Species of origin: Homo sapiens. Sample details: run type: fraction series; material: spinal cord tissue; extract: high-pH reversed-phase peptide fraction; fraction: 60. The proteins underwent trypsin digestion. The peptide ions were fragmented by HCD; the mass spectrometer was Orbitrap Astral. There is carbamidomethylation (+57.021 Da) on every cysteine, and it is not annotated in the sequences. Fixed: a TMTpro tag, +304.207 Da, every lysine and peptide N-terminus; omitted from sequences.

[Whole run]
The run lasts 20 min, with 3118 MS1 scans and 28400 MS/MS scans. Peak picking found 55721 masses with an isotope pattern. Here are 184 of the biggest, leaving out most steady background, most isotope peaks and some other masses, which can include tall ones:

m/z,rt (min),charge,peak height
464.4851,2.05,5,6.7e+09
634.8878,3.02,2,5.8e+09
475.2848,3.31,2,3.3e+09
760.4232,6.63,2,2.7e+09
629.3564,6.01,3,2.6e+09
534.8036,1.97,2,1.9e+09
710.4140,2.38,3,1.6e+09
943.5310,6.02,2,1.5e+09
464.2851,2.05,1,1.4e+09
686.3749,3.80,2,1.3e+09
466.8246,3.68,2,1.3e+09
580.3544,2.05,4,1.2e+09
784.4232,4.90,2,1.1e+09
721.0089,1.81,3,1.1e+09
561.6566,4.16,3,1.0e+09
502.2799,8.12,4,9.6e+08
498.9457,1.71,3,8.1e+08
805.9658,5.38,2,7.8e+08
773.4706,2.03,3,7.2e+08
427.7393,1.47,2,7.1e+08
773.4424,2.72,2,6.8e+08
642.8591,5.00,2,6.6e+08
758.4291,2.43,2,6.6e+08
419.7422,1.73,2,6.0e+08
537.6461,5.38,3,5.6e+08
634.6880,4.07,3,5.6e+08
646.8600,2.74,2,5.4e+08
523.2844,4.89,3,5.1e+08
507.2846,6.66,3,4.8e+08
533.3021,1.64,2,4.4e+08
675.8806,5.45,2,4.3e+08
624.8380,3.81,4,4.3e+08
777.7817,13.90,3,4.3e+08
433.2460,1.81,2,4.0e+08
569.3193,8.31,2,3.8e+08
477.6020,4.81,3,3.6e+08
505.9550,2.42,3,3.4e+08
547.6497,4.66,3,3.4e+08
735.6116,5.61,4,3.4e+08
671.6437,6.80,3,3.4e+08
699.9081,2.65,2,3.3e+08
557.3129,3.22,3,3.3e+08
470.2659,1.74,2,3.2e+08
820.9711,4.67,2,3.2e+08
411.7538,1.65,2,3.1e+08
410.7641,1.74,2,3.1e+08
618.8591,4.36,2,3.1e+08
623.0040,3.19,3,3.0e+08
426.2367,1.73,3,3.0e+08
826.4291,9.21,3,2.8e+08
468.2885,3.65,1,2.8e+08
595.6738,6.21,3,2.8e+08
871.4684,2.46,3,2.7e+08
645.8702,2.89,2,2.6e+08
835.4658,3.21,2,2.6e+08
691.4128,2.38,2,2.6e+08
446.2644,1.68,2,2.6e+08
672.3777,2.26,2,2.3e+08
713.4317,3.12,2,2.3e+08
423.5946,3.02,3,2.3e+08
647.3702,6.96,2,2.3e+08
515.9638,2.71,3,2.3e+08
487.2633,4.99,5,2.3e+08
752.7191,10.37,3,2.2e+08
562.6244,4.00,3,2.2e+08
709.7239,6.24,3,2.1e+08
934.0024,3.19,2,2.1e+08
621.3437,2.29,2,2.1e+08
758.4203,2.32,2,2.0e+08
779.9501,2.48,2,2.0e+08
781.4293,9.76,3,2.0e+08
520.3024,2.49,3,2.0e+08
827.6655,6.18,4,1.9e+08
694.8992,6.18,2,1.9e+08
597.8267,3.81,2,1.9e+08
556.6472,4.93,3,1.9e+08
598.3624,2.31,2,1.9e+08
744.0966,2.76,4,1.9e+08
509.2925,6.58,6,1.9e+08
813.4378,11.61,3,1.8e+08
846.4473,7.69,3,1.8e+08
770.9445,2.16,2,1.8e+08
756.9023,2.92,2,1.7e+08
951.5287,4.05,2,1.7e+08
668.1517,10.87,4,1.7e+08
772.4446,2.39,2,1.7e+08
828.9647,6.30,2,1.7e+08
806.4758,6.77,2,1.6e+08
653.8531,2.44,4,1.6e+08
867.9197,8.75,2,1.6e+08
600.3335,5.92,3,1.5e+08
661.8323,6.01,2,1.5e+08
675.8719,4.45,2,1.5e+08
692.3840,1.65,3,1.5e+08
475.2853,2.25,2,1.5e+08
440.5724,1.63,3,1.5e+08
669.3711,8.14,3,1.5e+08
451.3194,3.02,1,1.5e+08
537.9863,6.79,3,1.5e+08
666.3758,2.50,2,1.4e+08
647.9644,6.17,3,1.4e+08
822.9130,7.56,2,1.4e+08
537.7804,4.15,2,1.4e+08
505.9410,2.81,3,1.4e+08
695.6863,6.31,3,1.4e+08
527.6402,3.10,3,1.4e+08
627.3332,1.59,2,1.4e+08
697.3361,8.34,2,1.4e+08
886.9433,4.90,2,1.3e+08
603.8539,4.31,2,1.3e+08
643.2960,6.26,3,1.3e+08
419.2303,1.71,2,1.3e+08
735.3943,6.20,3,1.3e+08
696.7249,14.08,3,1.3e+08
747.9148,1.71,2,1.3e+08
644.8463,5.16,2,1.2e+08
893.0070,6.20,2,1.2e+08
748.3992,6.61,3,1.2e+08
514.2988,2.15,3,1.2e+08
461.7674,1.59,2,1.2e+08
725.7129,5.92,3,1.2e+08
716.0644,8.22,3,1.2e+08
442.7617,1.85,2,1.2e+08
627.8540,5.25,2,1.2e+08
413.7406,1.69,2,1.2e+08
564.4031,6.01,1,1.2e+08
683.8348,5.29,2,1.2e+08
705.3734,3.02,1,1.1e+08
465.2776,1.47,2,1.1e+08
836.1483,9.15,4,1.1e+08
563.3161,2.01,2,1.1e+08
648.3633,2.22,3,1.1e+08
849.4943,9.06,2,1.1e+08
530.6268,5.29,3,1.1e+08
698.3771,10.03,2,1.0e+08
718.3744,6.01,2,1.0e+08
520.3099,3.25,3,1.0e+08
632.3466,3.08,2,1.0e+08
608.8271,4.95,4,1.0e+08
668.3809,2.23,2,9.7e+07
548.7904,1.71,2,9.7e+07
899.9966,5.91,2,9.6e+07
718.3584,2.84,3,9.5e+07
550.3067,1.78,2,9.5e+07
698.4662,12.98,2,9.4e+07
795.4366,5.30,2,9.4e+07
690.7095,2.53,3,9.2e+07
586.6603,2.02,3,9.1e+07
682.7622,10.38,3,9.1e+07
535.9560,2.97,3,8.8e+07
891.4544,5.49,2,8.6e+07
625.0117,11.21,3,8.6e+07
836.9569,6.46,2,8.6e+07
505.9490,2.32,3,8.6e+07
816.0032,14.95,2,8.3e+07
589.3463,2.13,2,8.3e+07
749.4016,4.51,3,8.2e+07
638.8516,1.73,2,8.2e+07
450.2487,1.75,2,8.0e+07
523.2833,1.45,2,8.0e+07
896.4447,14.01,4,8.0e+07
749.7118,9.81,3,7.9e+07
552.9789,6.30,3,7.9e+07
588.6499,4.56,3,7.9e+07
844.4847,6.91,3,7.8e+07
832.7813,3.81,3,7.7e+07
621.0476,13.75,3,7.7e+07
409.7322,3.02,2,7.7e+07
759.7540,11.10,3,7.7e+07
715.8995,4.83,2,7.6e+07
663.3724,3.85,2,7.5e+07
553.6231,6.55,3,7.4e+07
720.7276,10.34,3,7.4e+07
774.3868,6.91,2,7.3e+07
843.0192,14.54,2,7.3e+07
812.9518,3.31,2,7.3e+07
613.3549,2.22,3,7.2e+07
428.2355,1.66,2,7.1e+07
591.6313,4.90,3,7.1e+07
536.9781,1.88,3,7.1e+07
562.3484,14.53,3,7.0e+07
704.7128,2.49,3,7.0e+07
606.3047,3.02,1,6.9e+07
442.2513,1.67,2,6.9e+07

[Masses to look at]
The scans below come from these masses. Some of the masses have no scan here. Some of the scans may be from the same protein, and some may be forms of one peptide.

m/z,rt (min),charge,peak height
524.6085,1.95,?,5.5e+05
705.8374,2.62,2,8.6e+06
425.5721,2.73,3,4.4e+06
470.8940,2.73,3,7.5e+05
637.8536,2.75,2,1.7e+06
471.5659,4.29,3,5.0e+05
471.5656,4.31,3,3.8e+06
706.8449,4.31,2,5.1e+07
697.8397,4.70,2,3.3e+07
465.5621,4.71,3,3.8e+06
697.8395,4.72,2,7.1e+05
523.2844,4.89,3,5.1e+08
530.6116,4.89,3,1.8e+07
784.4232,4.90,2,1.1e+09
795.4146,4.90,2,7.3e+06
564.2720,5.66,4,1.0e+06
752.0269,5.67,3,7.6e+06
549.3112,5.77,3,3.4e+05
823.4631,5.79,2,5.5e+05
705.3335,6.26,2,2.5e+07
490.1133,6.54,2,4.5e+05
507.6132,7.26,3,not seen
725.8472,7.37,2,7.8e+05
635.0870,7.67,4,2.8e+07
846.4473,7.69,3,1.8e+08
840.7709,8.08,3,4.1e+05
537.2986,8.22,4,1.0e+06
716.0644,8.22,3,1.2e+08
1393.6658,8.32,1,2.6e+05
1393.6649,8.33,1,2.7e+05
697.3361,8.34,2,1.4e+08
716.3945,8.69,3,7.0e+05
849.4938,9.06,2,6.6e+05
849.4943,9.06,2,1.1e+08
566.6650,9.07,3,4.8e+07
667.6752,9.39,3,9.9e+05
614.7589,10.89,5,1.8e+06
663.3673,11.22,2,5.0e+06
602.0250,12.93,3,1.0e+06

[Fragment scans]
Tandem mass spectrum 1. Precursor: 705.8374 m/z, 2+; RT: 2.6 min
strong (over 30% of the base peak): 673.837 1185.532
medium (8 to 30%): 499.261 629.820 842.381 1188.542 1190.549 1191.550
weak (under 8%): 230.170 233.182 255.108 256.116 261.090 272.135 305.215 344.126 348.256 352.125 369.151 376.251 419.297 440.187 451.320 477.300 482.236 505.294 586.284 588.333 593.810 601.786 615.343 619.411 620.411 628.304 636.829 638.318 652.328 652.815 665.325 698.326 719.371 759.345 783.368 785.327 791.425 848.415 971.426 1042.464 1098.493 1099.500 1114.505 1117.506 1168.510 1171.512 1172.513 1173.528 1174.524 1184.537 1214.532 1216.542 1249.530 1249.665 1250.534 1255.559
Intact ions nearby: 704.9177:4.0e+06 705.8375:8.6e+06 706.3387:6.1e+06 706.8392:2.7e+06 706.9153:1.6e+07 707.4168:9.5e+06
Marked peaks:
m/z 272.14: y2 +D[-18.0106]R
m/z 499.26: y4 +LN
m/z 628.30: y5 +E
m/z 759.35: y6 +M
m/z 376.25: b1 +A
m/z 505.29: b2 +E
m/z 652.33: b3 +M[+15.9949]
m/z 783.37: b4 +M
m/z 255.11: y2-NH3
m/z 369.15: y3-NH3
m/z 482.24: y4-NH3
m/z 842.38: y7-CH4SO
m/z 971.43: y8-CH4SO
m/z 588.33: b3-CH4SO
m/z 719.37: b4-CH4SO
m/z 848.42: b5-CH4SO
m/z 348.26: a1
m/z 477.30: a2
m/z 673.84: precursor-CH4SO++
m/z 305.22: cleaved tag
Putative IDs:
1. AEM[+15.9949]MELND[-18.0106]R [very low]
Protein: Glial fibrillary acidic protein (GFAP, P14136), if the peptide is right

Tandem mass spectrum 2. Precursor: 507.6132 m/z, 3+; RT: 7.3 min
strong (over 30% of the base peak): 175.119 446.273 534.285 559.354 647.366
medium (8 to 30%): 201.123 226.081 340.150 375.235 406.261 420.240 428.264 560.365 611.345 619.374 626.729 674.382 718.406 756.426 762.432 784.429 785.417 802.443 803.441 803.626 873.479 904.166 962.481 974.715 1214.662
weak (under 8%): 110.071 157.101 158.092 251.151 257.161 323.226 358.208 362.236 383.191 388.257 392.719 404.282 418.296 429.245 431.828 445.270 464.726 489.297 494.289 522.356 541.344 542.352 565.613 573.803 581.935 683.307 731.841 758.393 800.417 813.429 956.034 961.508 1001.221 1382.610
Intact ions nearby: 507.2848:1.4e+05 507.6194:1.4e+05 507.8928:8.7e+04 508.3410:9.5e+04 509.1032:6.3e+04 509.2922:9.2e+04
Marked peaks:
m/z 175.12: y1 +R
m/z 375.24: y3 +TV
m/z 446.27: y4 +A
m/z 559.35: y5 +L
m/z 674.38: y6 +D
m/z 802.44: y7 +Q
m/z 873.48: y8 +A
m/z 420.24: b1 +D
m/z 534.29: b2 +N
m/z 647.37: b3 +L
m/z 718.41: b4 +A
m/z 158.09: y1-NH3
m/z 257.16: y2-NH3
m/z 358.21: y3-NH3
m/z 428.26: y4-H2O
m/z 429.25: y4-NH3
m/z 541.34: y5-H2O
m/z 784.43: y7-H2O
m/z 785.42: y7-NH3
m/z 392.72: y7-H2O++
m/z 619.37: a3
m/z 201.12: int(TV)
m/z 542.35: y5-H2O M+1
m/z 803.44: y7 M+1
Putative IDs:
1. DNLAQDLATVR at M+1 [moderate]
2. DNLAQ[+0.9840]DLATVR [very low]
Protein: Glial fibrillary acidic protein (GFAP, P14136)

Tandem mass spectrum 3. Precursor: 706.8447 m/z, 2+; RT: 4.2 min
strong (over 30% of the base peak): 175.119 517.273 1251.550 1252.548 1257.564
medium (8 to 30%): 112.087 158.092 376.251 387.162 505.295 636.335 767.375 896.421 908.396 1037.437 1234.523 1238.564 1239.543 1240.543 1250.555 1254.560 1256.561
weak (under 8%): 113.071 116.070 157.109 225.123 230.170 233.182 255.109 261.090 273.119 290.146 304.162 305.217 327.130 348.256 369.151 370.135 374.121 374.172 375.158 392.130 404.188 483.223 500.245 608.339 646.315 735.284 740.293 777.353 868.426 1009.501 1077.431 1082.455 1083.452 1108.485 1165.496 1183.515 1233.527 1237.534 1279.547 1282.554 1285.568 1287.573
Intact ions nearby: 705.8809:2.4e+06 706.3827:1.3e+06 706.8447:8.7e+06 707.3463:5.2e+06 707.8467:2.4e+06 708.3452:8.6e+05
Marked peaks:
m/z 175.12: y1 +R
m/z 290.15: y2 +D
m/z 404.19: y3 +N
m/z 517.27: y4 +L
m/z 646.32: y5 +E
m/z 777.35: y6 +M
m/z 908.40: y7 +M
m/z 1037.44: y8 +E
m/z 376.25: b1 +A
m/z 505.30: b2 +E
m/z 636.34: b3 +M
m/z 767.38: b4 +M
m/z 896.42: b5 +E
m/z 1009.50: b6 +L
m/z 1238.56: b8 +ND
m/z 157.11: y1-H2O
m/z 158.09: y1-NH3
m/z 273.12: y2-NH3
m/z 387.16: y3-NH3
m/z 500.25: y4-NH3
m/z 348.26: a1
m/z 608.34: a3
m/z 868.43: a5
m/z 261.09: int(EM)
m/z 374.12: int(EMM-H2O)
m/z 374.17: int(MEL)
m/z 392.13: int(EMM)
m/z 112.09: imm R-NH3
m/z 305.22: cleaved tag
Putative IDs:
1. AEMMELNDR [very high]
Protein: Glial fibrillary acidic protein (GFAP, P14136)

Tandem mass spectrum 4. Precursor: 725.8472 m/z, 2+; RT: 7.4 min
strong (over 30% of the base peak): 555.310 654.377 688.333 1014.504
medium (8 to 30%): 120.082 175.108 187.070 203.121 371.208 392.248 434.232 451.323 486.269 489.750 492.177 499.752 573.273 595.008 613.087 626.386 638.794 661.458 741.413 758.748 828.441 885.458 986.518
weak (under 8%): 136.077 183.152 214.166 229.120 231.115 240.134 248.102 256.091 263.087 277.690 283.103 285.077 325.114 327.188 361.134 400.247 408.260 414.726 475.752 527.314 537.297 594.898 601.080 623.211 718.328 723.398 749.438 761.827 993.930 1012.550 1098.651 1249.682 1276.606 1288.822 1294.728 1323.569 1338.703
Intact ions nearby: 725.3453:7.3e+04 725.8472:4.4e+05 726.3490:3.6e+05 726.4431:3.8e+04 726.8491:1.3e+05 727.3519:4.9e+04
Marked peaks:
m/z 175.11: y2 +VG
m/z 392.25: b1 +S
m/z 555.31: b2 +Y
m/z 654.38: b3 +V
m/z 741.41: b4 +S
m/z 828.44: b5 +S
m/z 885.46: b6 +G
m/z 1014.50: b7 +E
m/z 1276.61: b9 +MM
m/z 537.30: b2-H2O
m/z 723.40: b4-H2O
m/z 527.31: a2
m/z 626.39: a3
m/z 187.07: int(GE)
m/z 203.12: int(MV-CO)
m/z 231.12: int(MV)
m/z 263.09: int(MM)
m/z 361.13: int(SSGE)
m/z 136.08: imm Y
Putative IDs:
1. SYVSSGEMMVG [very high]
Protein: Glial fibrillary acidic protein (GFAP, P14136)

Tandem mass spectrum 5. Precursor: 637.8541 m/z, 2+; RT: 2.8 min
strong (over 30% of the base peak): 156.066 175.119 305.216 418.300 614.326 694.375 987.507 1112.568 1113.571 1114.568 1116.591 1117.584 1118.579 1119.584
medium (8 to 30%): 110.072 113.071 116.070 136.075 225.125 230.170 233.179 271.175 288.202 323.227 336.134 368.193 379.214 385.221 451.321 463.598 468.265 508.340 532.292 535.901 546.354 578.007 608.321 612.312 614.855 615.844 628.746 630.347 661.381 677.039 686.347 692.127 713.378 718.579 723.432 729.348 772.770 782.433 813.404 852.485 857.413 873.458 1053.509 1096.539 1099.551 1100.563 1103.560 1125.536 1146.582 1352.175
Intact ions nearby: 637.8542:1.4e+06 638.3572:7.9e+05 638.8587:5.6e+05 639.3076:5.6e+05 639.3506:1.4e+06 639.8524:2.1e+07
Marked peaks:
m/z 175.12: y1 +R
m/z 288.20: y2 +L
m/z 614.33: y5 +ET[-18.0106]N
m/z 729.35: y6 +D
m/z 857.41: y7 +Q
m/z 418.30: b1 +L
m/z 546.35: b2 +Q
m/z 661.38: b3 +D
m/z 873.46: b5 +ET[-18.0106]
m/z 987.51: b6 +N
m/z 271.18: y2-NH3
m/z 385.22: y3-NH3
m/z 468.27: y4-NH3
m/z 305.22: cleaved tag
Putative IDs:
1. LQDET[-18.0106]NLR [moderate]
2. LQDE[-18.0106]TNLR [very low]
Protein: Glial fibrillary acidic protein (GFAP, P14136)

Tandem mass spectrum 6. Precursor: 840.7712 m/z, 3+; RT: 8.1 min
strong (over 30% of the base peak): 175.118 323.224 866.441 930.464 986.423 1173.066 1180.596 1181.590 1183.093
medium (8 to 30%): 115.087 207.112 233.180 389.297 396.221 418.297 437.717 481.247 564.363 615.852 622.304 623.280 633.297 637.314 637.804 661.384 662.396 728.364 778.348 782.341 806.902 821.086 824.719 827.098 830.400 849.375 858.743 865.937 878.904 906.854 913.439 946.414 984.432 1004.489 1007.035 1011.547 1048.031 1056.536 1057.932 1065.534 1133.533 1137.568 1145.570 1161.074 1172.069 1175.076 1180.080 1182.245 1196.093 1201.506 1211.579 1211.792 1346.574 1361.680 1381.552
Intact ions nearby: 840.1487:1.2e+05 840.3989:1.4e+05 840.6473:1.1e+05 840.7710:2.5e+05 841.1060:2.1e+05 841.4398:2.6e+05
Marked peaks:
m/z 175.12: y1 +R
m/z 1004.49: y9
m/z 1133.53: y10 +E
m/z 865.94: y15++
m/z 930.46: y16++ +E
m/z 418.30: b1 +L
m/z 661.38: b3 +QD
m/z 1056.54: b16++
m/z 806.90: y14-NH3++
m/z 1048.03: b16-NH3++
Putative IDs:
1. LQDETNLRLEAENN[-17.0265]LAAYR [very low]
2. LQDETNLRLEAEN[-17.0265]NLAAYR [very low]
Protein: Glial fibrillary acidic protein (GFAP, P14136), if the peptide is right

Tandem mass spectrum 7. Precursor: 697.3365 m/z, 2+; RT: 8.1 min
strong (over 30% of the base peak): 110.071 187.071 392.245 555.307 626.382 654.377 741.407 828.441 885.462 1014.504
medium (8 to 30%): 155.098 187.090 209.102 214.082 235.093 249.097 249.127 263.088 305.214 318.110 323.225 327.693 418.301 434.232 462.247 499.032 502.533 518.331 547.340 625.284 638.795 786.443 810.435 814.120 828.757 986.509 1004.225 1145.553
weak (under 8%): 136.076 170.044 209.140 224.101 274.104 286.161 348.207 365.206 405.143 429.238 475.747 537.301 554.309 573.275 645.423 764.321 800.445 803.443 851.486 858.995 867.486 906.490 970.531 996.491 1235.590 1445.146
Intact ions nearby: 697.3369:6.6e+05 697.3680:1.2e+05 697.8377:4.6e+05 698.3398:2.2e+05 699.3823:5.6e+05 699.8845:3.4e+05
Against scan 4, the neutral mass is about 57.02 Da lighter. Shared peaks include scan 4's b1, b2, b3, b4, b5, b6 and b7.
Marked peaks:
m/z 249.13: y2 +MV
m/z 392.25: b1 +S
m/z 555.31: b2 +Y
m/z 654.38: b3 +V
m/z 741.41: b4 +S
m/z 828.44: b5 +S
m/z 885.46: b6 +G
m/z 1014.50: b7 +E
m/z 1145.55: b8 +M
m/z 537.30: b2-H2O
m/z 810.44: b5-H2O
m/z 996.49: b7-H2O
m/z 626.38: a3
m/z 800.45: a5
m/z 986.51: a7
m/z 187.07: int(GE)
m/z 235.09: int(MM-CO)
m/z 263.09: int(MM)
m/z 274.10: int(SGE)
m/z 318.11: int(GEM)
m/z 405.14: int(SGEM)
m/z 136.08: imm Y
m/z 305.21: cleaved tag
Putative IDs:
1. SYVSSGEMMV [very high]
Protein: Glial fibrillary acidic protein (GFAP, P14136)

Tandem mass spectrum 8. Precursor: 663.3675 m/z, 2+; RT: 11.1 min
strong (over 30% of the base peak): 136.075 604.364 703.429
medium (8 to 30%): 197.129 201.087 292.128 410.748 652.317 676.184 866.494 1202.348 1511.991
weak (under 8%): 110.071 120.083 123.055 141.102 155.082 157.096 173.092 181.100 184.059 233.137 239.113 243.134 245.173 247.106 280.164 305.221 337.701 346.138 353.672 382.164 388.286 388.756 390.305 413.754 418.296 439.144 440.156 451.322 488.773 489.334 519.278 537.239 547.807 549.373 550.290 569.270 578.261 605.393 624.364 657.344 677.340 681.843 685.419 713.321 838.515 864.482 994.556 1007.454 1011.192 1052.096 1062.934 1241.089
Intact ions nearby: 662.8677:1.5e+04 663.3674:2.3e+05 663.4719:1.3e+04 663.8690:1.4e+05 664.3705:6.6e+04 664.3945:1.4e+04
Marked peaks:
m/z 418.30: b1 +L
m/z 489.33: b2 +A
m/z 604.36: b3 +D
m/z 703.43: b4 +V
m/z 866.49: b5 +Y
m/z 994.56: b6 +Q
m/z 243.13: y2-H2O
m/z 685.42: b4-H2O
m/z 390.31: a1
m/z 173.09: int(AE-CO)
m/z 201.09: int(AE)
m/z 292.13: int(YQ)
m/z 136.08: imm Y
Putative IDs:
1. LADVYQAEL [high]
Protein: Glial fibrillary acidic protein (GFAP, P14136)

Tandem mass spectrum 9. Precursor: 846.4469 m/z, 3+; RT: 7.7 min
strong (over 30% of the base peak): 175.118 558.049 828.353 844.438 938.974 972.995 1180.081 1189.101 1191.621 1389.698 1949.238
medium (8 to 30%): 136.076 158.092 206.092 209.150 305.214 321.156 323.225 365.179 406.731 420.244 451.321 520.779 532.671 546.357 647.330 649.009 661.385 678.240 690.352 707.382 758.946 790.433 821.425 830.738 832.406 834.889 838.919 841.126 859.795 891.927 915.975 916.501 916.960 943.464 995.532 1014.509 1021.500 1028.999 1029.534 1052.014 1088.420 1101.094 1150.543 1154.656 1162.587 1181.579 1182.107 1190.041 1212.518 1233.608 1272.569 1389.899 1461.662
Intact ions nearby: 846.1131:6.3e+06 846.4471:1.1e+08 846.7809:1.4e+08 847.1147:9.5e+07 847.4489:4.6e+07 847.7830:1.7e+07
Marked peaks:
m/z 175.12: y1 +R
m/z 707.38: y6
m/z 821.43: y7 +N
m/z 1021.50: y9 +AE
m/z 1150.54: y10 +E
m/z 938.97: y16++
m/z 546.36: b2 +LQ
m/z 661.39: b3 +D
m/z 790.43: b4 +E
m/z 915.98: b13++
m/z 973.00: b14++ +N
m/z 1029.53: b15++ +L
m/z 1182.11: b18++ +AAY
m/z 158.09: y1-NH3
m/z 321.16: y2-NH3
m/z 690.35: y6-NH3
m/z 1052.01: y18-NH3++
m/z 136.08: imm Y
m/z 305.21: cleaved tag
Putative IDs:
1. LQDETNLRLEAENNLAAYR [very high]
Protein: Glial fibrillary acidic protein (GFAP, P14136)

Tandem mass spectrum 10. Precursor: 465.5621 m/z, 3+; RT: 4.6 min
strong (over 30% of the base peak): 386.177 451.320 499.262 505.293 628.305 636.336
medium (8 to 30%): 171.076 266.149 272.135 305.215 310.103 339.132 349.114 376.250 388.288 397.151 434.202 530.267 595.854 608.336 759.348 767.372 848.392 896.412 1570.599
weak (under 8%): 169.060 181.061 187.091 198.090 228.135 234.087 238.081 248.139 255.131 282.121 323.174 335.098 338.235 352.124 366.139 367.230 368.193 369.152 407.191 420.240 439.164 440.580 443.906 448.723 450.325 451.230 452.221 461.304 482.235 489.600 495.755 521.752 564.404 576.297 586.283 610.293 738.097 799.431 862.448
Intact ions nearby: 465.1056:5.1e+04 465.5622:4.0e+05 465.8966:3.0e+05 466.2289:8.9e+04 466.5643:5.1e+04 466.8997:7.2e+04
Against scan 3, the neutral mass is about 18.01 Da lighter. The peaks in common include scan 3's b1, b2, b3, b4 and b5. Moved by the same mass: that scan's y2 to 272.14, y3 to 386.18, y4 to 499.26, y5 to 628.31, y6 to 759.35.
Marked peaks:
m/z 272.14: y2 +D[-18.0106]R
m/z 386.18: y3 +N
m/z 499.26: y4 +L
m/z 628.31: y5 +E
m/z 759.35: y6 +M
m/z 376.25: b1 +A
m/z 505.29: b2 +E
m/z 636.34: b3 +M
m/z 767.37: b4 +M
m/z 896.41: b5 +E
m/z 369.15: y3-NH3
m/z 482.24: y4-NH3
m/z 610.29: y5-H2O
m/z 608.34: a3
m/z 305.22: cleaved tag
Putative IDs:
1. AEMMELND[-18.0106]R [high]
Protein: Glial fibrillary acidic protein (GFAP, P14136)

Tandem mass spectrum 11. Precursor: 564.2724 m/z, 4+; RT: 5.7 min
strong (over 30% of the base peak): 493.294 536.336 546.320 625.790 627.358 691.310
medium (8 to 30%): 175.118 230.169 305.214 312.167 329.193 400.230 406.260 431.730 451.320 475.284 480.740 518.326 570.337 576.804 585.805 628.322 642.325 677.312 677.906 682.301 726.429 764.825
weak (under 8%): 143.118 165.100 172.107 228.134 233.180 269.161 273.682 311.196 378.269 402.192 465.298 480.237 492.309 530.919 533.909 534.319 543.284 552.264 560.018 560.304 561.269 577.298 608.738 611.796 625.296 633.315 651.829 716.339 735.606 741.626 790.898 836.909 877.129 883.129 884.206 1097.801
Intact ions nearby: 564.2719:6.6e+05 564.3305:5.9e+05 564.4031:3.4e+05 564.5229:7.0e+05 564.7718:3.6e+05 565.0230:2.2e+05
Marked peaks:
m/z 175.12: y1 +R
m/z 329.19: y3 +PG
m/z 165.10: y3++
m/z 400.23: y4 +A
m/z 570.34: y6 +GL
m/z 627.36: y7 +G
m/z 726.43: y8 +V
m/z 561.27: b7++
m/z 625.79: b8++ +E
m/z 691.31: b9++ +M
m/z 764.83: b10++ +M[+15.9949]
m/z 312.17: y3-NH3
m/z 480.24: b5-H2O++
m/z 552.26: b7-H2O++
m/z 576.80: b8-H3PO4++
m/z 642.33: b9-H3PO4++
m/z 682.30: b9-H2O++
m/z 560.02: precursor-NH3++++
m/z 228.13: int(GGL)
m/z 305.21: cleaved tag
Putative IDs:
1. RSYVS[+79.9663]SGEMM[+15.9949]VGGLAPGR [low]
2. RSYVSS[+79.9663]GEMM[+15.9949]VGGLAPGR [very low]
3. RS[+79.9663]YVSSGEMM[+15.9949]VGGLAPGR [very low]
Protein: Glial fibrillary acidic protein (GFAP, P14136)

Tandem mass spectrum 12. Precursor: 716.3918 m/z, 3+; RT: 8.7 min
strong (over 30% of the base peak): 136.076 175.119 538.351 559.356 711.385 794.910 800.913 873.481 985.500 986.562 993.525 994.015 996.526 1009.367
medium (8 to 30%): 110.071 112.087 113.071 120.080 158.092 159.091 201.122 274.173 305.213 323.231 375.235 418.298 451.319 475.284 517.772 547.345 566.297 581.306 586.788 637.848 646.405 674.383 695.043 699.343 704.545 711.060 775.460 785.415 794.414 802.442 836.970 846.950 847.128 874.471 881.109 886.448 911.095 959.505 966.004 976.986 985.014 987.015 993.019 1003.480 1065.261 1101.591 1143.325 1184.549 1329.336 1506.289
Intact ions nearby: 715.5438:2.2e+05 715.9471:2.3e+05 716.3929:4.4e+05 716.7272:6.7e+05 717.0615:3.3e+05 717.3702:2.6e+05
Marked peaks:
m/z 175.12: y1 +R
m/z 375.24: y3 +TV
m/z 559.36: y5 +LA
m/z 674.38: y6 +D
m/z 802.44: y7 +Q
m/z 873.48: y8 +A
m/z 986.56: y9 +L
m/z 1101.59: y10 +N[+0.9840]
m/z 800.91: y14++
m/z 418.30: b1 +L
m/z 547.35: b2 +E
m/z 646.41: b3 +V
m/z 581.31: b7++
m/z 637.85: b8++ +L
m/z 794.91: b11++ +AQD
m/z 158.09: y1-NH3
m/z 785.42: y7-NH3
m/z 112.09: imm R-NH3
m/z 305.21: cleaved tag
Putative IDs:
1. LEVERDN[+0.9840]LAQDLATVR [high]
Protein: Glial fibrillary acidic protein (GFAP, P14136)

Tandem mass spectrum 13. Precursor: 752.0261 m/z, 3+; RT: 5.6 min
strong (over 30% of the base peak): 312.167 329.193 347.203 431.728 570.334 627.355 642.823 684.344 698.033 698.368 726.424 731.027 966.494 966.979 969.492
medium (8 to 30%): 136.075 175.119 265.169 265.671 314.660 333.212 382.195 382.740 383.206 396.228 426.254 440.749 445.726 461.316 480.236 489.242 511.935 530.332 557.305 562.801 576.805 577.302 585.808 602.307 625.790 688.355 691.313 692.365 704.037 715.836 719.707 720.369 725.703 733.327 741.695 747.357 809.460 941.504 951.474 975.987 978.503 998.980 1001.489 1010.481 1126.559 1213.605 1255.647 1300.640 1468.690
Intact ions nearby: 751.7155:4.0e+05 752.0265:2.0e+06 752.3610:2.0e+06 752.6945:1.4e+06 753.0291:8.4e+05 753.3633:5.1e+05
Marked peaks:
m/z 175.12: y1 +R
m/z 329.19: y3 +PG
m/z 570.33: y6 +GLA
m/z 627.36: y7 +G
m/z 726.42: y8 +V
m/z 461.32: b1 +R
m/z 314.66: b2++ +S[+79.9663]
m/z 445.73: b4++ +YV
m/z 489.24: b5++ +S
m/z 625.79: b8++ +SGE
m/z 691.31: b9++ +M
m/z 312.17: y3-NH3
m/z 383.21: y4-NH3
m/z 809.46: y9-CH4SO
m/z 1126.56: y12-CH4SO
m/z 1213.61: y13-CH4SO
m/z 530.33: b2-H3PO4
m/z 265.67: b2-H3PO4++
m/z 347.20: b3-H3PO4++
m/z 480.24: b5-H2O++
m/z 576.81: b8-H3PO4++
m/z 715.84: b10-H3PO4++
m/z 136.08: imm Y
Putative IDs:
1. RS[+79.9663]YVSSGEMM[+15.9949]VGGLAPGR [moderate]
2. RS[+79.9663]YVSSGEM[+15.9949]MVGGLAPGR [very low]
Protein: Glial fibrillary acidic protein (GFAP, P14136)

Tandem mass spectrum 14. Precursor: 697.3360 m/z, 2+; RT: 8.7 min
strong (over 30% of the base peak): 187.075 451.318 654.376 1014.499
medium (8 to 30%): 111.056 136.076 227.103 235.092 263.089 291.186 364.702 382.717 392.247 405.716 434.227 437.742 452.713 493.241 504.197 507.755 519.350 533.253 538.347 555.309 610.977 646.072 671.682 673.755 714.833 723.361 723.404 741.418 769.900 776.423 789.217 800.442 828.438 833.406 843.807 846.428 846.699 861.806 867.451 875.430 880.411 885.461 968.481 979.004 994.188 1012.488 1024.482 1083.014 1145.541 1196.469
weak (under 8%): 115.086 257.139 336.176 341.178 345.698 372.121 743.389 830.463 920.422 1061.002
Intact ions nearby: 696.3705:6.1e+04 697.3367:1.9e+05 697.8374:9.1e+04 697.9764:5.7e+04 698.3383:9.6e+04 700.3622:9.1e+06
The same precursor as scan 7. Recurring here: that scan's b1, b2, b3, b5, b6, b7 and b8.
Marked peaks:
m/z 392.25: b1 +S
m/z 555.31: b2 +Y
m/z 654.38: b3 +V
m/z 828.44: b5 +SS
m/z 885.46: b6 +G
m/z 1014.50: b7 +E
m/z 1145.54: b8 +M
m/z 723.40: b4-H2O
m/z 867.45: b6-H2O
m/z 800.44: a5
m/z 136.08: imm Y
Putative IDs:
1. SYVSSGEMMV [very high]
Protein: Glial fibrillary acidic protein (GFAP, P14136)

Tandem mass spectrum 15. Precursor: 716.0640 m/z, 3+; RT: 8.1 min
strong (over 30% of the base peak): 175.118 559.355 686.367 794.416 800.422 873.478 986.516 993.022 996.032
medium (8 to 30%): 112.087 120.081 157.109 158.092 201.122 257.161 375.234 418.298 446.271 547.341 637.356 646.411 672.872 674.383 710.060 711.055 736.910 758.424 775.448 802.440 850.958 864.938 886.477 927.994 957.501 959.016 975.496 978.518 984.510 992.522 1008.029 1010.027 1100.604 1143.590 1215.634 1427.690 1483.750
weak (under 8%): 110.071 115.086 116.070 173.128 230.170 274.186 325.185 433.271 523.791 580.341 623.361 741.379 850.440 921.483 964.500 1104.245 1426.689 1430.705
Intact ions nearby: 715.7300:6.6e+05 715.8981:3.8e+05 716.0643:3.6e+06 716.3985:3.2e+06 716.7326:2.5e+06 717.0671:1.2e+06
Against scan 12, this peptide measures about 0.98 Da lighter. The peaks in common include scan 12's b2, b3, y1, y3, y5, y6, y7 and y8. Moved by the same mass, divided by the ion's charge: that scan's b8++ to 637.36, b11++ to 794.42, y10 to 1100.60, y14++ to 800.42.
Marked peaks:
m/z 175.12: y1 +R
m/z 274.19: y2 +V
m/z 375.23: y3 +T
m/z 446.27: y4 +A
m/z 559.36: y5 +L
m/z 674.38: y6 +D
m/z 802.44: y7 +Q
m/z 873.48: y8 +A
m/z 1100.60: y10 +NL
m/z 1215.63: y11 +D
m/z 686.37: y12++ +R
m/z 800.42: y14++ +VE
m/z 864.94: y15++ +E
m/z 418.30: b1 +L
m/z 547.34: b2 +E
m/z 646.41: b3 +V
m/z 775.45: b4 +E
m/z 523.79: b6++ +RD
m/z 637.36: b8++ +NL
m/z 672.87: b9++ +A
m/z 736.91: b10++ +Q
m/z 794.42: b11++ +D
m/z 850.96: b12++ +L
m/z 886.48: b13++ +A
m/z 157.11: y1-H2O
m/z 158.09: y1-NH3
m/z 257.16: y2-NH3
m/z 1483.75: y13-NH3
m/z 1143.59: b7-NH3
m/z 927.99: b14-H2O++
m/z 710.06: precursor-H2O+++
m/z 173.13: int(TV-CO)
m/z 201.12: int(TV)
m/z 112.09: imm R-NH3
Putative IDs:
1. LEVERDNLAQDLATVR [very high]
Protein: Glial fibrillary acidic protein (GFAP, P14136)

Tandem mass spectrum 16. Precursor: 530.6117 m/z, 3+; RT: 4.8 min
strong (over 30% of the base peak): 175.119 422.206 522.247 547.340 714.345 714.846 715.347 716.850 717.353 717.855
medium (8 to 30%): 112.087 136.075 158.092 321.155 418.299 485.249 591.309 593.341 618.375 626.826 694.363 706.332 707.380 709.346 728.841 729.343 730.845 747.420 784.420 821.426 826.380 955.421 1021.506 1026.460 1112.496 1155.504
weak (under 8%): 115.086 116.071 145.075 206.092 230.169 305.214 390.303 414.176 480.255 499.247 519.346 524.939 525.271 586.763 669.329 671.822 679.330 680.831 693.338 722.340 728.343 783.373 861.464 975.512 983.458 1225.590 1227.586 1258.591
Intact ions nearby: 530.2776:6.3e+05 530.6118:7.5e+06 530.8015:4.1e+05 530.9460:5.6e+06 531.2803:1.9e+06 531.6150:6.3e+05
Compared with scan 9, this peptide measures about 947.51 Da lighter. Shared peaks include that scan's y1, y6 and y7.
Marked peaks:
m/z 175.12: y1 +R
m/z 480.26: y4 +AAY
m/z 593.34: y5 +L
m/z 707.38: y6 +N
m/z 821.43: y7 +N
m/z 522.25: y9++ +AE[+21.9819]
m/z 586.76: y10++ +E
m/z 418.30: b1 +L
m/z 547.34: b2 +E
m/z 618.38: b3 +A
m/z 158.09: y1-NH3
m/z 321.16: y2-NH3
m/z 955.42: y8-NH3
m/z 1026.46: y9-NH3
m/z 1155.50: y10-NH3
m/z 390.30: a1
m/z 519.35: a2
m/z 524.94: precursor-NH3+++
m/z 112.09: imm R-NH3
m/z 136.08: imm Y
m/z 305.21: cleaved tag
m/z 525.27: precursor-NH3+++ M+1
Putative IDs:
1. LEAENNLAAYR + a sodium ion in place of a proton (+21.982 Da) (site open) [high]
Protein: Glial fibrillary acidic protein (GFAP, P14136)

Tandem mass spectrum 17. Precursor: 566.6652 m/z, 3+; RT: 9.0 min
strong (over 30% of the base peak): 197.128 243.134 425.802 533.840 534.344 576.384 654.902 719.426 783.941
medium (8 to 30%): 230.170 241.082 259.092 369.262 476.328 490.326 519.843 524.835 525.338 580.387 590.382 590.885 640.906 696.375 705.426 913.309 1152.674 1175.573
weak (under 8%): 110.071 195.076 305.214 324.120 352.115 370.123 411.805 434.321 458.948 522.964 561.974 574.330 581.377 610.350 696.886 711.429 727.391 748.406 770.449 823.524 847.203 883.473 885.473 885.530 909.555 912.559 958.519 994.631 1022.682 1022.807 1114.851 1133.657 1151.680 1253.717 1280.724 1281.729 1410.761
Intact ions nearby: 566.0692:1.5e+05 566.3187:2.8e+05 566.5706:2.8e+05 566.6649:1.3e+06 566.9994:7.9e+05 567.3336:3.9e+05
Marked peaks:
m/z 369.26: b1++ +K
m/z 425.80: b2++ +I
m/z 490.33: b3++ +E
m/z 533.84: b4++ +S
m/z 590.38: b5++ +L
m/z 654.90: b6++ +E
m/z 719.43: b7++ +E
m/z 783.94: b8++ +E
m/z 243.13: y2-H2O
m/z 524.84: b4-H2O++
m/z 581.38: b5-H2O++
m/z 241.08: int(EE-H2O)
m/z 259.09: int(EE)
m/z 305.21: cleaved tag
m/z 525.34: b4-H2O++ M+1
m/z 534.34: b4++ M+1
m/z 590.89: b5++ M+1
Putative IDs:
1. KIESLEEEI [very high]
Protein: Glial fibrillary acidic protein (GFAP, P14136)

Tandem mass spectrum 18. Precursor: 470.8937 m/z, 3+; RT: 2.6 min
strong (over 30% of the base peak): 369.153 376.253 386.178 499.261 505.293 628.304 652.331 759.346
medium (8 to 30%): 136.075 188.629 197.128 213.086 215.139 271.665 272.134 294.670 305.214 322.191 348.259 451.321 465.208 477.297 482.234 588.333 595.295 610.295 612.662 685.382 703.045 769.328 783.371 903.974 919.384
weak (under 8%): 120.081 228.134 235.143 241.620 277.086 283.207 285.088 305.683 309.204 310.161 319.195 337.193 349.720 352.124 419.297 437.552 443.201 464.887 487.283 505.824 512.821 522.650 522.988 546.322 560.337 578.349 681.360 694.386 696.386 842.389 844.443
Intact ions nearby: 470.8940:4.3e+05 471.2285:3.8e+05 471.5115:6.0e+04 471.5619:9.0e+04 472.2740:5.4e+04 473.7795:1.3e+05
Compared with scan 10, the neutral mass is about 15.99 Da heavier. Shared peaks include scan 10's b1, b2, y2, y3, y4, y5 and y6. Shifted by that mass: that scan's b3 to 652.33, b4 to 783.37.
Marked peaks:
m/z 272.13: y2 +D[-18.0106]R
m/z 386.18: y3 +N
m/z 499.26: y4 +L
m/z 628.30: y5 +E
m/z 759.35: y6 +M
m/z 376.25: b1 +A
m/z 505.29: b2 +E
m/z 652.33: b3 +M[+15.9949]
m/z 783.37: b4 +M
m/z 369.15: y3-NH3
m/z 482.23: y4-NH3
m/z 241.62: y4-NH3++
m/z 610.30: y5-H2O
m/z 487.28: b2-H2O
m/z 588.33: b3-CH4SO
m/z 348.26: a1
m/z 477.30: a2
m/z 464.89: precursor-H2O+++
m/z 228.13: int(LN)
m/z 277.09: int(EM[+15.9949])
m/z 305.21: cleaved tag
Putative IDs:
1. AEM[+15.9949]MELND[-18.0106]R [high]
Protein: Glial fibrillary acidic protein (GFAP, P14136)

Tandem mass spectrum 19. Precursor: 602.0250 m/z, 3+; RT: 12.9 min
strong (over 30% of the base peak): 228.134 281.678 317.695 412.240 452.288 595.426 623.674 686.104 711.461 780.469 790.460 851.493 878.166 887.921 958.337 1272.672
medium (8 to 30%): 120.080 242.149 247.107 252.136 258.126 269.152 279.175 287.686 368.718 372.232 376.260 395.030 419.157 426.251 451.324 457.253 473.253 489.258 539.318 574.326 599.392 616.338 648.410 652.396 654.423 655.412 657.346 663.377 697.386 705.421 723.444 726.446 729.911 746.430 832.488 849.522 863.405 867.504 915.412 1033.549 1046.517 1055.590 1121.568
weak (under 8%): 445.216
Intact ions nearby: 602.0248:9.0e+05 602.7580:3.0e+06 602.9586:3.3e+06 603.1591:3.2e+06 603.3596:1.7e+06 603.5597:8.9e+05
Marked peaks:
m/z 451.32: y1 +K
m/z 655.41: y3 +GF
m/z 726.45: y4 +A
m/z 452.29: b1 +F
m/z 539.32: b2 +S
m/z 652.40: b3 +L
m/z 723.44: b4 +A
m/z 780.47: b5 +G
m/z 851.49: b6 +A
m/z 412.24: y5-NH3++
m/z 705.42: b4-H2O
m/z 242.15: int(LAG)
m/z 120.08: imm F
Putative IDs:
1. FSLAGALNAGFK [very high]
Protein: Glial fibrillary acidic protein (GFAP, P14136)

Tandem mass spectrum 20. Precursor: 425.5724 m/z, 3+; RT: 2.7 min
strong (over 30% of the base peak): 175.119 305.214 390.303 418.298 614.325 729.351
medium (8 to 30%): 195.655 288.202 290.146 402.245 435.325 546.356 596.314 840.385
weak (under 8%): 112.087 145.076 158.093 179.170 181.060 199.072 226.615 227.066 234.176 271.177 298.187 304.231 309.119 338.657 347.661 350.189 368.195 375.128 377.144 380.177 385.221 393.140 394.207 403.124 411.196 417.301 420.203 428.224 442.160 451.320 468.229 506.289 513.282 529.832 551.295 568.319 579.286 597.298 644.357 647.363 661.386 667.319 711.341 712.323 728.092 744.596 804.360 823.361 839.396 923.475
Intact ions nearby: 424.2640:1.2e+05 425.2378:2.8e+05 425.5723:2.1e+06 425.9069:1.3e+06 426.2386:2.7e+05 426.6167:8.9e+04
Relative to scan 9, the neutral mass is about 1262.62 Da lighter. Recurring here: scan 9's b2, b3 and y1.
Marked peaks:
m/z 175.12: y1 +R
m/z 288.20: y2 +L
m/z 402.25: y3 +N
m/z 614.33: y5 +ET[-18.0106]
m/z 729.35: y6 +D
m/z 418.30: b1 +L
m/z 546.36: b2 +Q
m/z 661.39: b3 +D
m/z 158.09: y1-NH3
m/z 271.18: y2-NH3
m/z 385.22: y3-NH3
m/z 596.31: y5-H2O
m/z 597.30: y5-NH3
m/z 711.34: y6-H2O
m/z 712.32: y6-NH3
m/z 839.40: y7-H2O
m/z 840.39: y7-NH3
m/z 420.20: y7-H2O++
m/z 644.36: b3-NH3
m/z 390.30: a1
m/z 112.09: imm R-NH3
m/z 305.21: cleaved tag
Putative IDs:
1. LQDET[-18.0106]NLR [low]
2. LQDE[-18.0106]TNLR [very low]
Protein: Glial fibrillary acidic protein (GFAP, P14136)

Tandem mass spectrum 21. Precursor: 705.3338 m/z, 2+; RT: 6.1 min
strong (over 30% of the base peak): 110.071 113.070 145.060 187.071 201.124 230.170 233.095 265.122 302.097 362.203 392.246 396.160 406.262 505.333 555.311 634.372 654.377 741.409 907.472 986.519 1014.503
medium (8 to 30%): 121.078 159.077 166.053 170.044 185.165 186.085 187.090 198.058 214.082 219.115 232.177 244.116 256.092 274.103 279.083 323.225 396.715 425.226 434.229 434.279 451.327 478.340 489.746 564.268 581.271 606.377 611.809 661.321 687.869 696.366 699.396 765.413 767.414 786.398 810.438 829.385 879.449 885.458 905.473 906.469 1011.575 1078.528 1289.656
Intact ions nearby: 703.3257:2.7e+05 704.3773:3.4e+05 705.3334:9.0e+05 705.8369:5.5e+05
Relative to scan 7, this peptide measures about 15.99 Da heavier. The peaks in common include that scan's b1, b2, b3, b4, b6 and b7. Shifted by that mass: that scan's y2 to 265.12.
Marked peaks:
m/z 265.12: y2 +M[+15.9949]V
m/z 396.16: y3 +M
m/z 392.25: b1 +S
m/z 555.31: b2 +Y
m/z 654.38: b3 +V
m/z 741.41: b4 +S
m/z 885.46: b6 +SG
m/z 1014.50: b7 +E
m/z 201.12: y2-CH4SO
m/z 256.09: int(SGE-H2O)
m/z 274.10: int(SGE)
Putative IDs:
1. SYVSSGEMM[+15.9949]V [high]
2. SYVSSGEM[+15.9949]MV [very low]
Protein: Glial fibrillary acidic protein (GFAP, P14136)

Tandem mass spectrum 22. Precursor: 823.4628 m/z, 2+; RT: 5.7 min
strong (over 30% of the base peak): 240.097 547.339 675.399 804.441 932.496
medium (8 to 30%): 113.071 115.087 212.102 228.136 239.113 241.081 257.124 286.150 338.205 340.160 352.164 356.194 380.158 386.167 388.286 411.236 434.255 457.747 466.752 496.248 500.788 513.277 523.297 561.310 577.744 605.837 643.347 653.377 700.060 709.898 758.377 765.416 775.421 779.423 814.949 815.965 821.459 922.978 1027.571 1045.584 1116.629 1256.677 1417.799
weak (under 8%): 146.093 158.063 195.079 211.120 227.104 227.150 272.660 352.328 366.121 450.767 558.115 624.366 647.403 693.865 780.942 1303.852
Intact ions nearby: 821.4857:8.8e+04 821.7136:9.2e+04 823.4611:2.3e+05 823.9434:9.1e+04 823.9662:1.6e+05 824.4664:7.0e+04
Marked peaks:
m/z 434.26: b1 +E
m/z 547.34: b2 +L
m/z 675.40: b3 +Q
m/z 804.44: b4 +E
m/z 932.50: b5 +Q
m/z 1045.58: b6 +L
m/z 1116.63: b7 +A
m/z 228.14: y2-H2O
m/z 356.19: y3-H2O
m/z 513.28: y4-NH3
m/z 1027.57: b6-H2O
m/z 647.40: a3
m/z 814.95: precursor-NH3++
m/z 386.17: int(QEQ)
Putative IDs:
1. ELQEQLARQQV [very high]
Protein: Glial fibrillary acidic protein (GFAP, P14136)

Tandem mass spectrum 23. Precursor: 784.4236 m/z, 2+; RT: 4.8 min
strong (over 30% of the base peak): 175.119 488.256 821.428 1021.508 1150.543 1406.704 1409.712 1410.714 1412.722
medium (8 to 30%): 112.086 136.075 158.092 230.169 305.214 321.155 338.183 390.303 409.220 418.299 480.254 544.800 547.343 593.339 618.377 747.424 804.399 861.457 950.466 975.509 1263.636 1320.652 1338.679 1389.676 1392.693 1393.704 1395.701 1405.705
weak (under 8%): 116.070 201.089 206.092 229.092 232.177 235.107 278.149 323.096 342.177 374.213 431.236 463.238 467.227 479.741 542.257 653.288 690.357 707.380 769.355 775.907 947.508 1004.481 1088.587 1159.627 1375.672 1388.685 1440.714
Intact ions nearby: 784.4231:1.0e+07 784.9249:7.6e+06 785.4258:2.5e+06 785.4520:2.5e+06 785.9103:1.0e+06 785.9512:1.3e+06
Compared with scan 16, the neutral mass is about 21.98 Da lighter. Recurring here: scan 16's b1, b2, b3, y1, y4, y5, y6 and y7.
Marked peaks:
m/z 175.12: y1 +R
m/z 338.18: y2 +Y
m/z 409.22: y3 +A
m/z 480.25: y4 +A
m/z 593.34: y5 +L
m/z 707.38: y6 +N
m/z 821.43: y7 +N
m/z 950.47: y8 +E
m/z 1021.51: y9 +A
m/z 1150.54: y10 +E
m/z 418.30: b1 +L
m/z 547.34: b2 +E
m/z 618.38: b3 +A
m/z 747.42: b4 +E
m/z 861.46: b5 +N
m/z 975.51: b6 +N
m/z 1088.59: b7 +L
m/z 1159.63: b8 +A
m/z 1393.70: b10 +AY
m/z 158.09: y1-NH3
m/z 321.16: y2-NH3
m/z 463.24: y4-NH3
m/z 690.36: y6-NH3
m/z 804.40: y7-NH3
m/z 467.23: y8-NH3++
m/z 1004.48: y9-NH3
m/z 390.30: a1
m/z 947.51: a6
m/z 775.91: precursor-NH3++
m/z 229.09: int(NN)
m/z 235.11: int(AY)
m/z 342.18: int(NNL)
m/z 112.09: imm R-NH3
m/z 136.08: imm Y
m/z 305.21: cleaved tag
Putative IDs:
1. LEAENNLAAYR [very high]
Protein: Glial fibrillary acidic protein (GFAP, P14136)

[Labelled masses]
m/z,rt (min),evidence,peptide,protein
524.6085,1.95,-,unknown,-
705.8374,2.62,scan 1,AEM[+15.9949]MELND[-18.0106]R (only a guess),"GFAP, if the peptide is right"
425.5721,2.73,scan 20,LQDET[-18.0106]NLR (site uncertain),GFAP
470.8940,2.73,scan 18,AEM[+15.9949]MELND[-18.0106]R,GFAP
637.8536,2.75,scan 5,LQDET[-18.0106]NLR (site uncertain),GFAP
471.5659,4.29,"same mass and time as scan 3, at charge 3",AEMMELNDR,GFAP
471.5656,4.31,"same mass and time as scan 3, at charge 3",AEMMELNDR,GFAP
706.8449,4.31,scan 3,AEMMELNDR,GFAP
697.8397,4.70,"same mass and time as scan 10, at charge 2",AEMMELND[-18.0106]R,GFAP
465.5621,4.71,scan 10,AEMMELND[-18.0106]R,GFAP
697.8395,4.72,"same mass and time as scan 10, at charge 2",AEMMELND[-18.0106]R,GFAP
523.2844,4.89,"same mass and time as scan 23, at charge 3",LEAENNLAAYR,GFAP
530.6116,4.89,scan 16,LEAENNLAAYR with a sodium ion in place of a proton (+21.982 Da) (unlocalised),GFAP
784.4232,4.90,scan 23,LEAENNLAAYR,GFAP
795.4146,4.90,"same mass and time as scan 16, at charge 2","LEAENNLAAYR plus a sodium ion in place of a proton (+21.982 Da), site not determined",GFAP
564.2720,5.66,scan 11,RSYVS[+79.9663]SGEMM[+15.9949]VGGLAPGR (site uncertain),GFAP
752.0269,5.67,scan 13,RS[+79.9663]YVSSGEMM[+15.9949]VGGLAPGR (site uncertain),GFAP
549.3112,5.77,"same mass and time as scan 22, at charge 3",ELQEQLARQQV,GFAP
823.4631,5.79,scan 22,ELQEQLARQQV,GFAP
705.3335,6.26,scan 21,SYVSSGEMM[+15.9949]V (site uncertain),GFAP
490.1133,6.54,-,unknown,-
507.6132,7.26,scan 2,DNLAQDLATVR at M+1 (uncertain),GFAP
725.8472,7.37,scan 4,SYVSSGEMMVG,GFAP
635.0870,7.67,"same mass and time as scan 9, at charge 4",LQDETNLRLEAENNLAAYR,GFAP
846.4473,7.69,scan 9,LQDETNLRLEAENNLAAYR,GFAP
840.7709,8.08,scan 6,LQDETNLRLEAENN[-17.0265]LAAYR (only a guess),"GFAP, if the peptide is right"
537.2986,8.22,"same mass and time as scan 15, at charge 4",LEVERDNLAQDLATVR,GFAP
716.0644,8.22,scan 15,LEVERDNLAQDLATVR,GFAP
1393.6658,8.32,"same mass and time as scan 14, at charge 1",SYVSSGEMMV,GFAP
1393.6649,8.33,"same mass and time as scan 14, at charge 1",SYVSSGEMMV,GFAP
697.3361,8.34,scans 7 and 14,SYVSSGEMMV,GFAP
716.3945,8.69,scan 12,LEVERDN[+0.9840]LAQDLATVR,GFAP
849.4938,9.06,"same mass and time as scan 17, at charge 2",KIESLEEEI,GFAP
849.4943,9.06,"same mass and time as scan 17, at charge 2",KIESLEEEI,GFAP
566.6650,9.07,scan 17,KIESLEEEI,GFAP
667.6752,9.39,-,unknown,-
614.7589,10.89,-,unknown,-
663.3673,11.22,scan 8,LADVYQAEL,GFAP
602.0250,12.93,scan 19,FSLAGALNAGFK,GFAP

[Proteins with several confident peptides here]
- Scans 2, 3, 4, 5, 7, 8, 9, 10, 11, 12, 13, 14, 15, 16, 17, 18, 19, 20, 21, 22 and 23: 13 peptides of Glial fibrillary acidic protein (GFAP, P14136). These scans cover residues 12-29, 52-63, 71-79, 112-120, 137-152, 155-173, 189-197 and 210-220 of its 432 residues. Scans 1 and 6 may belong here too.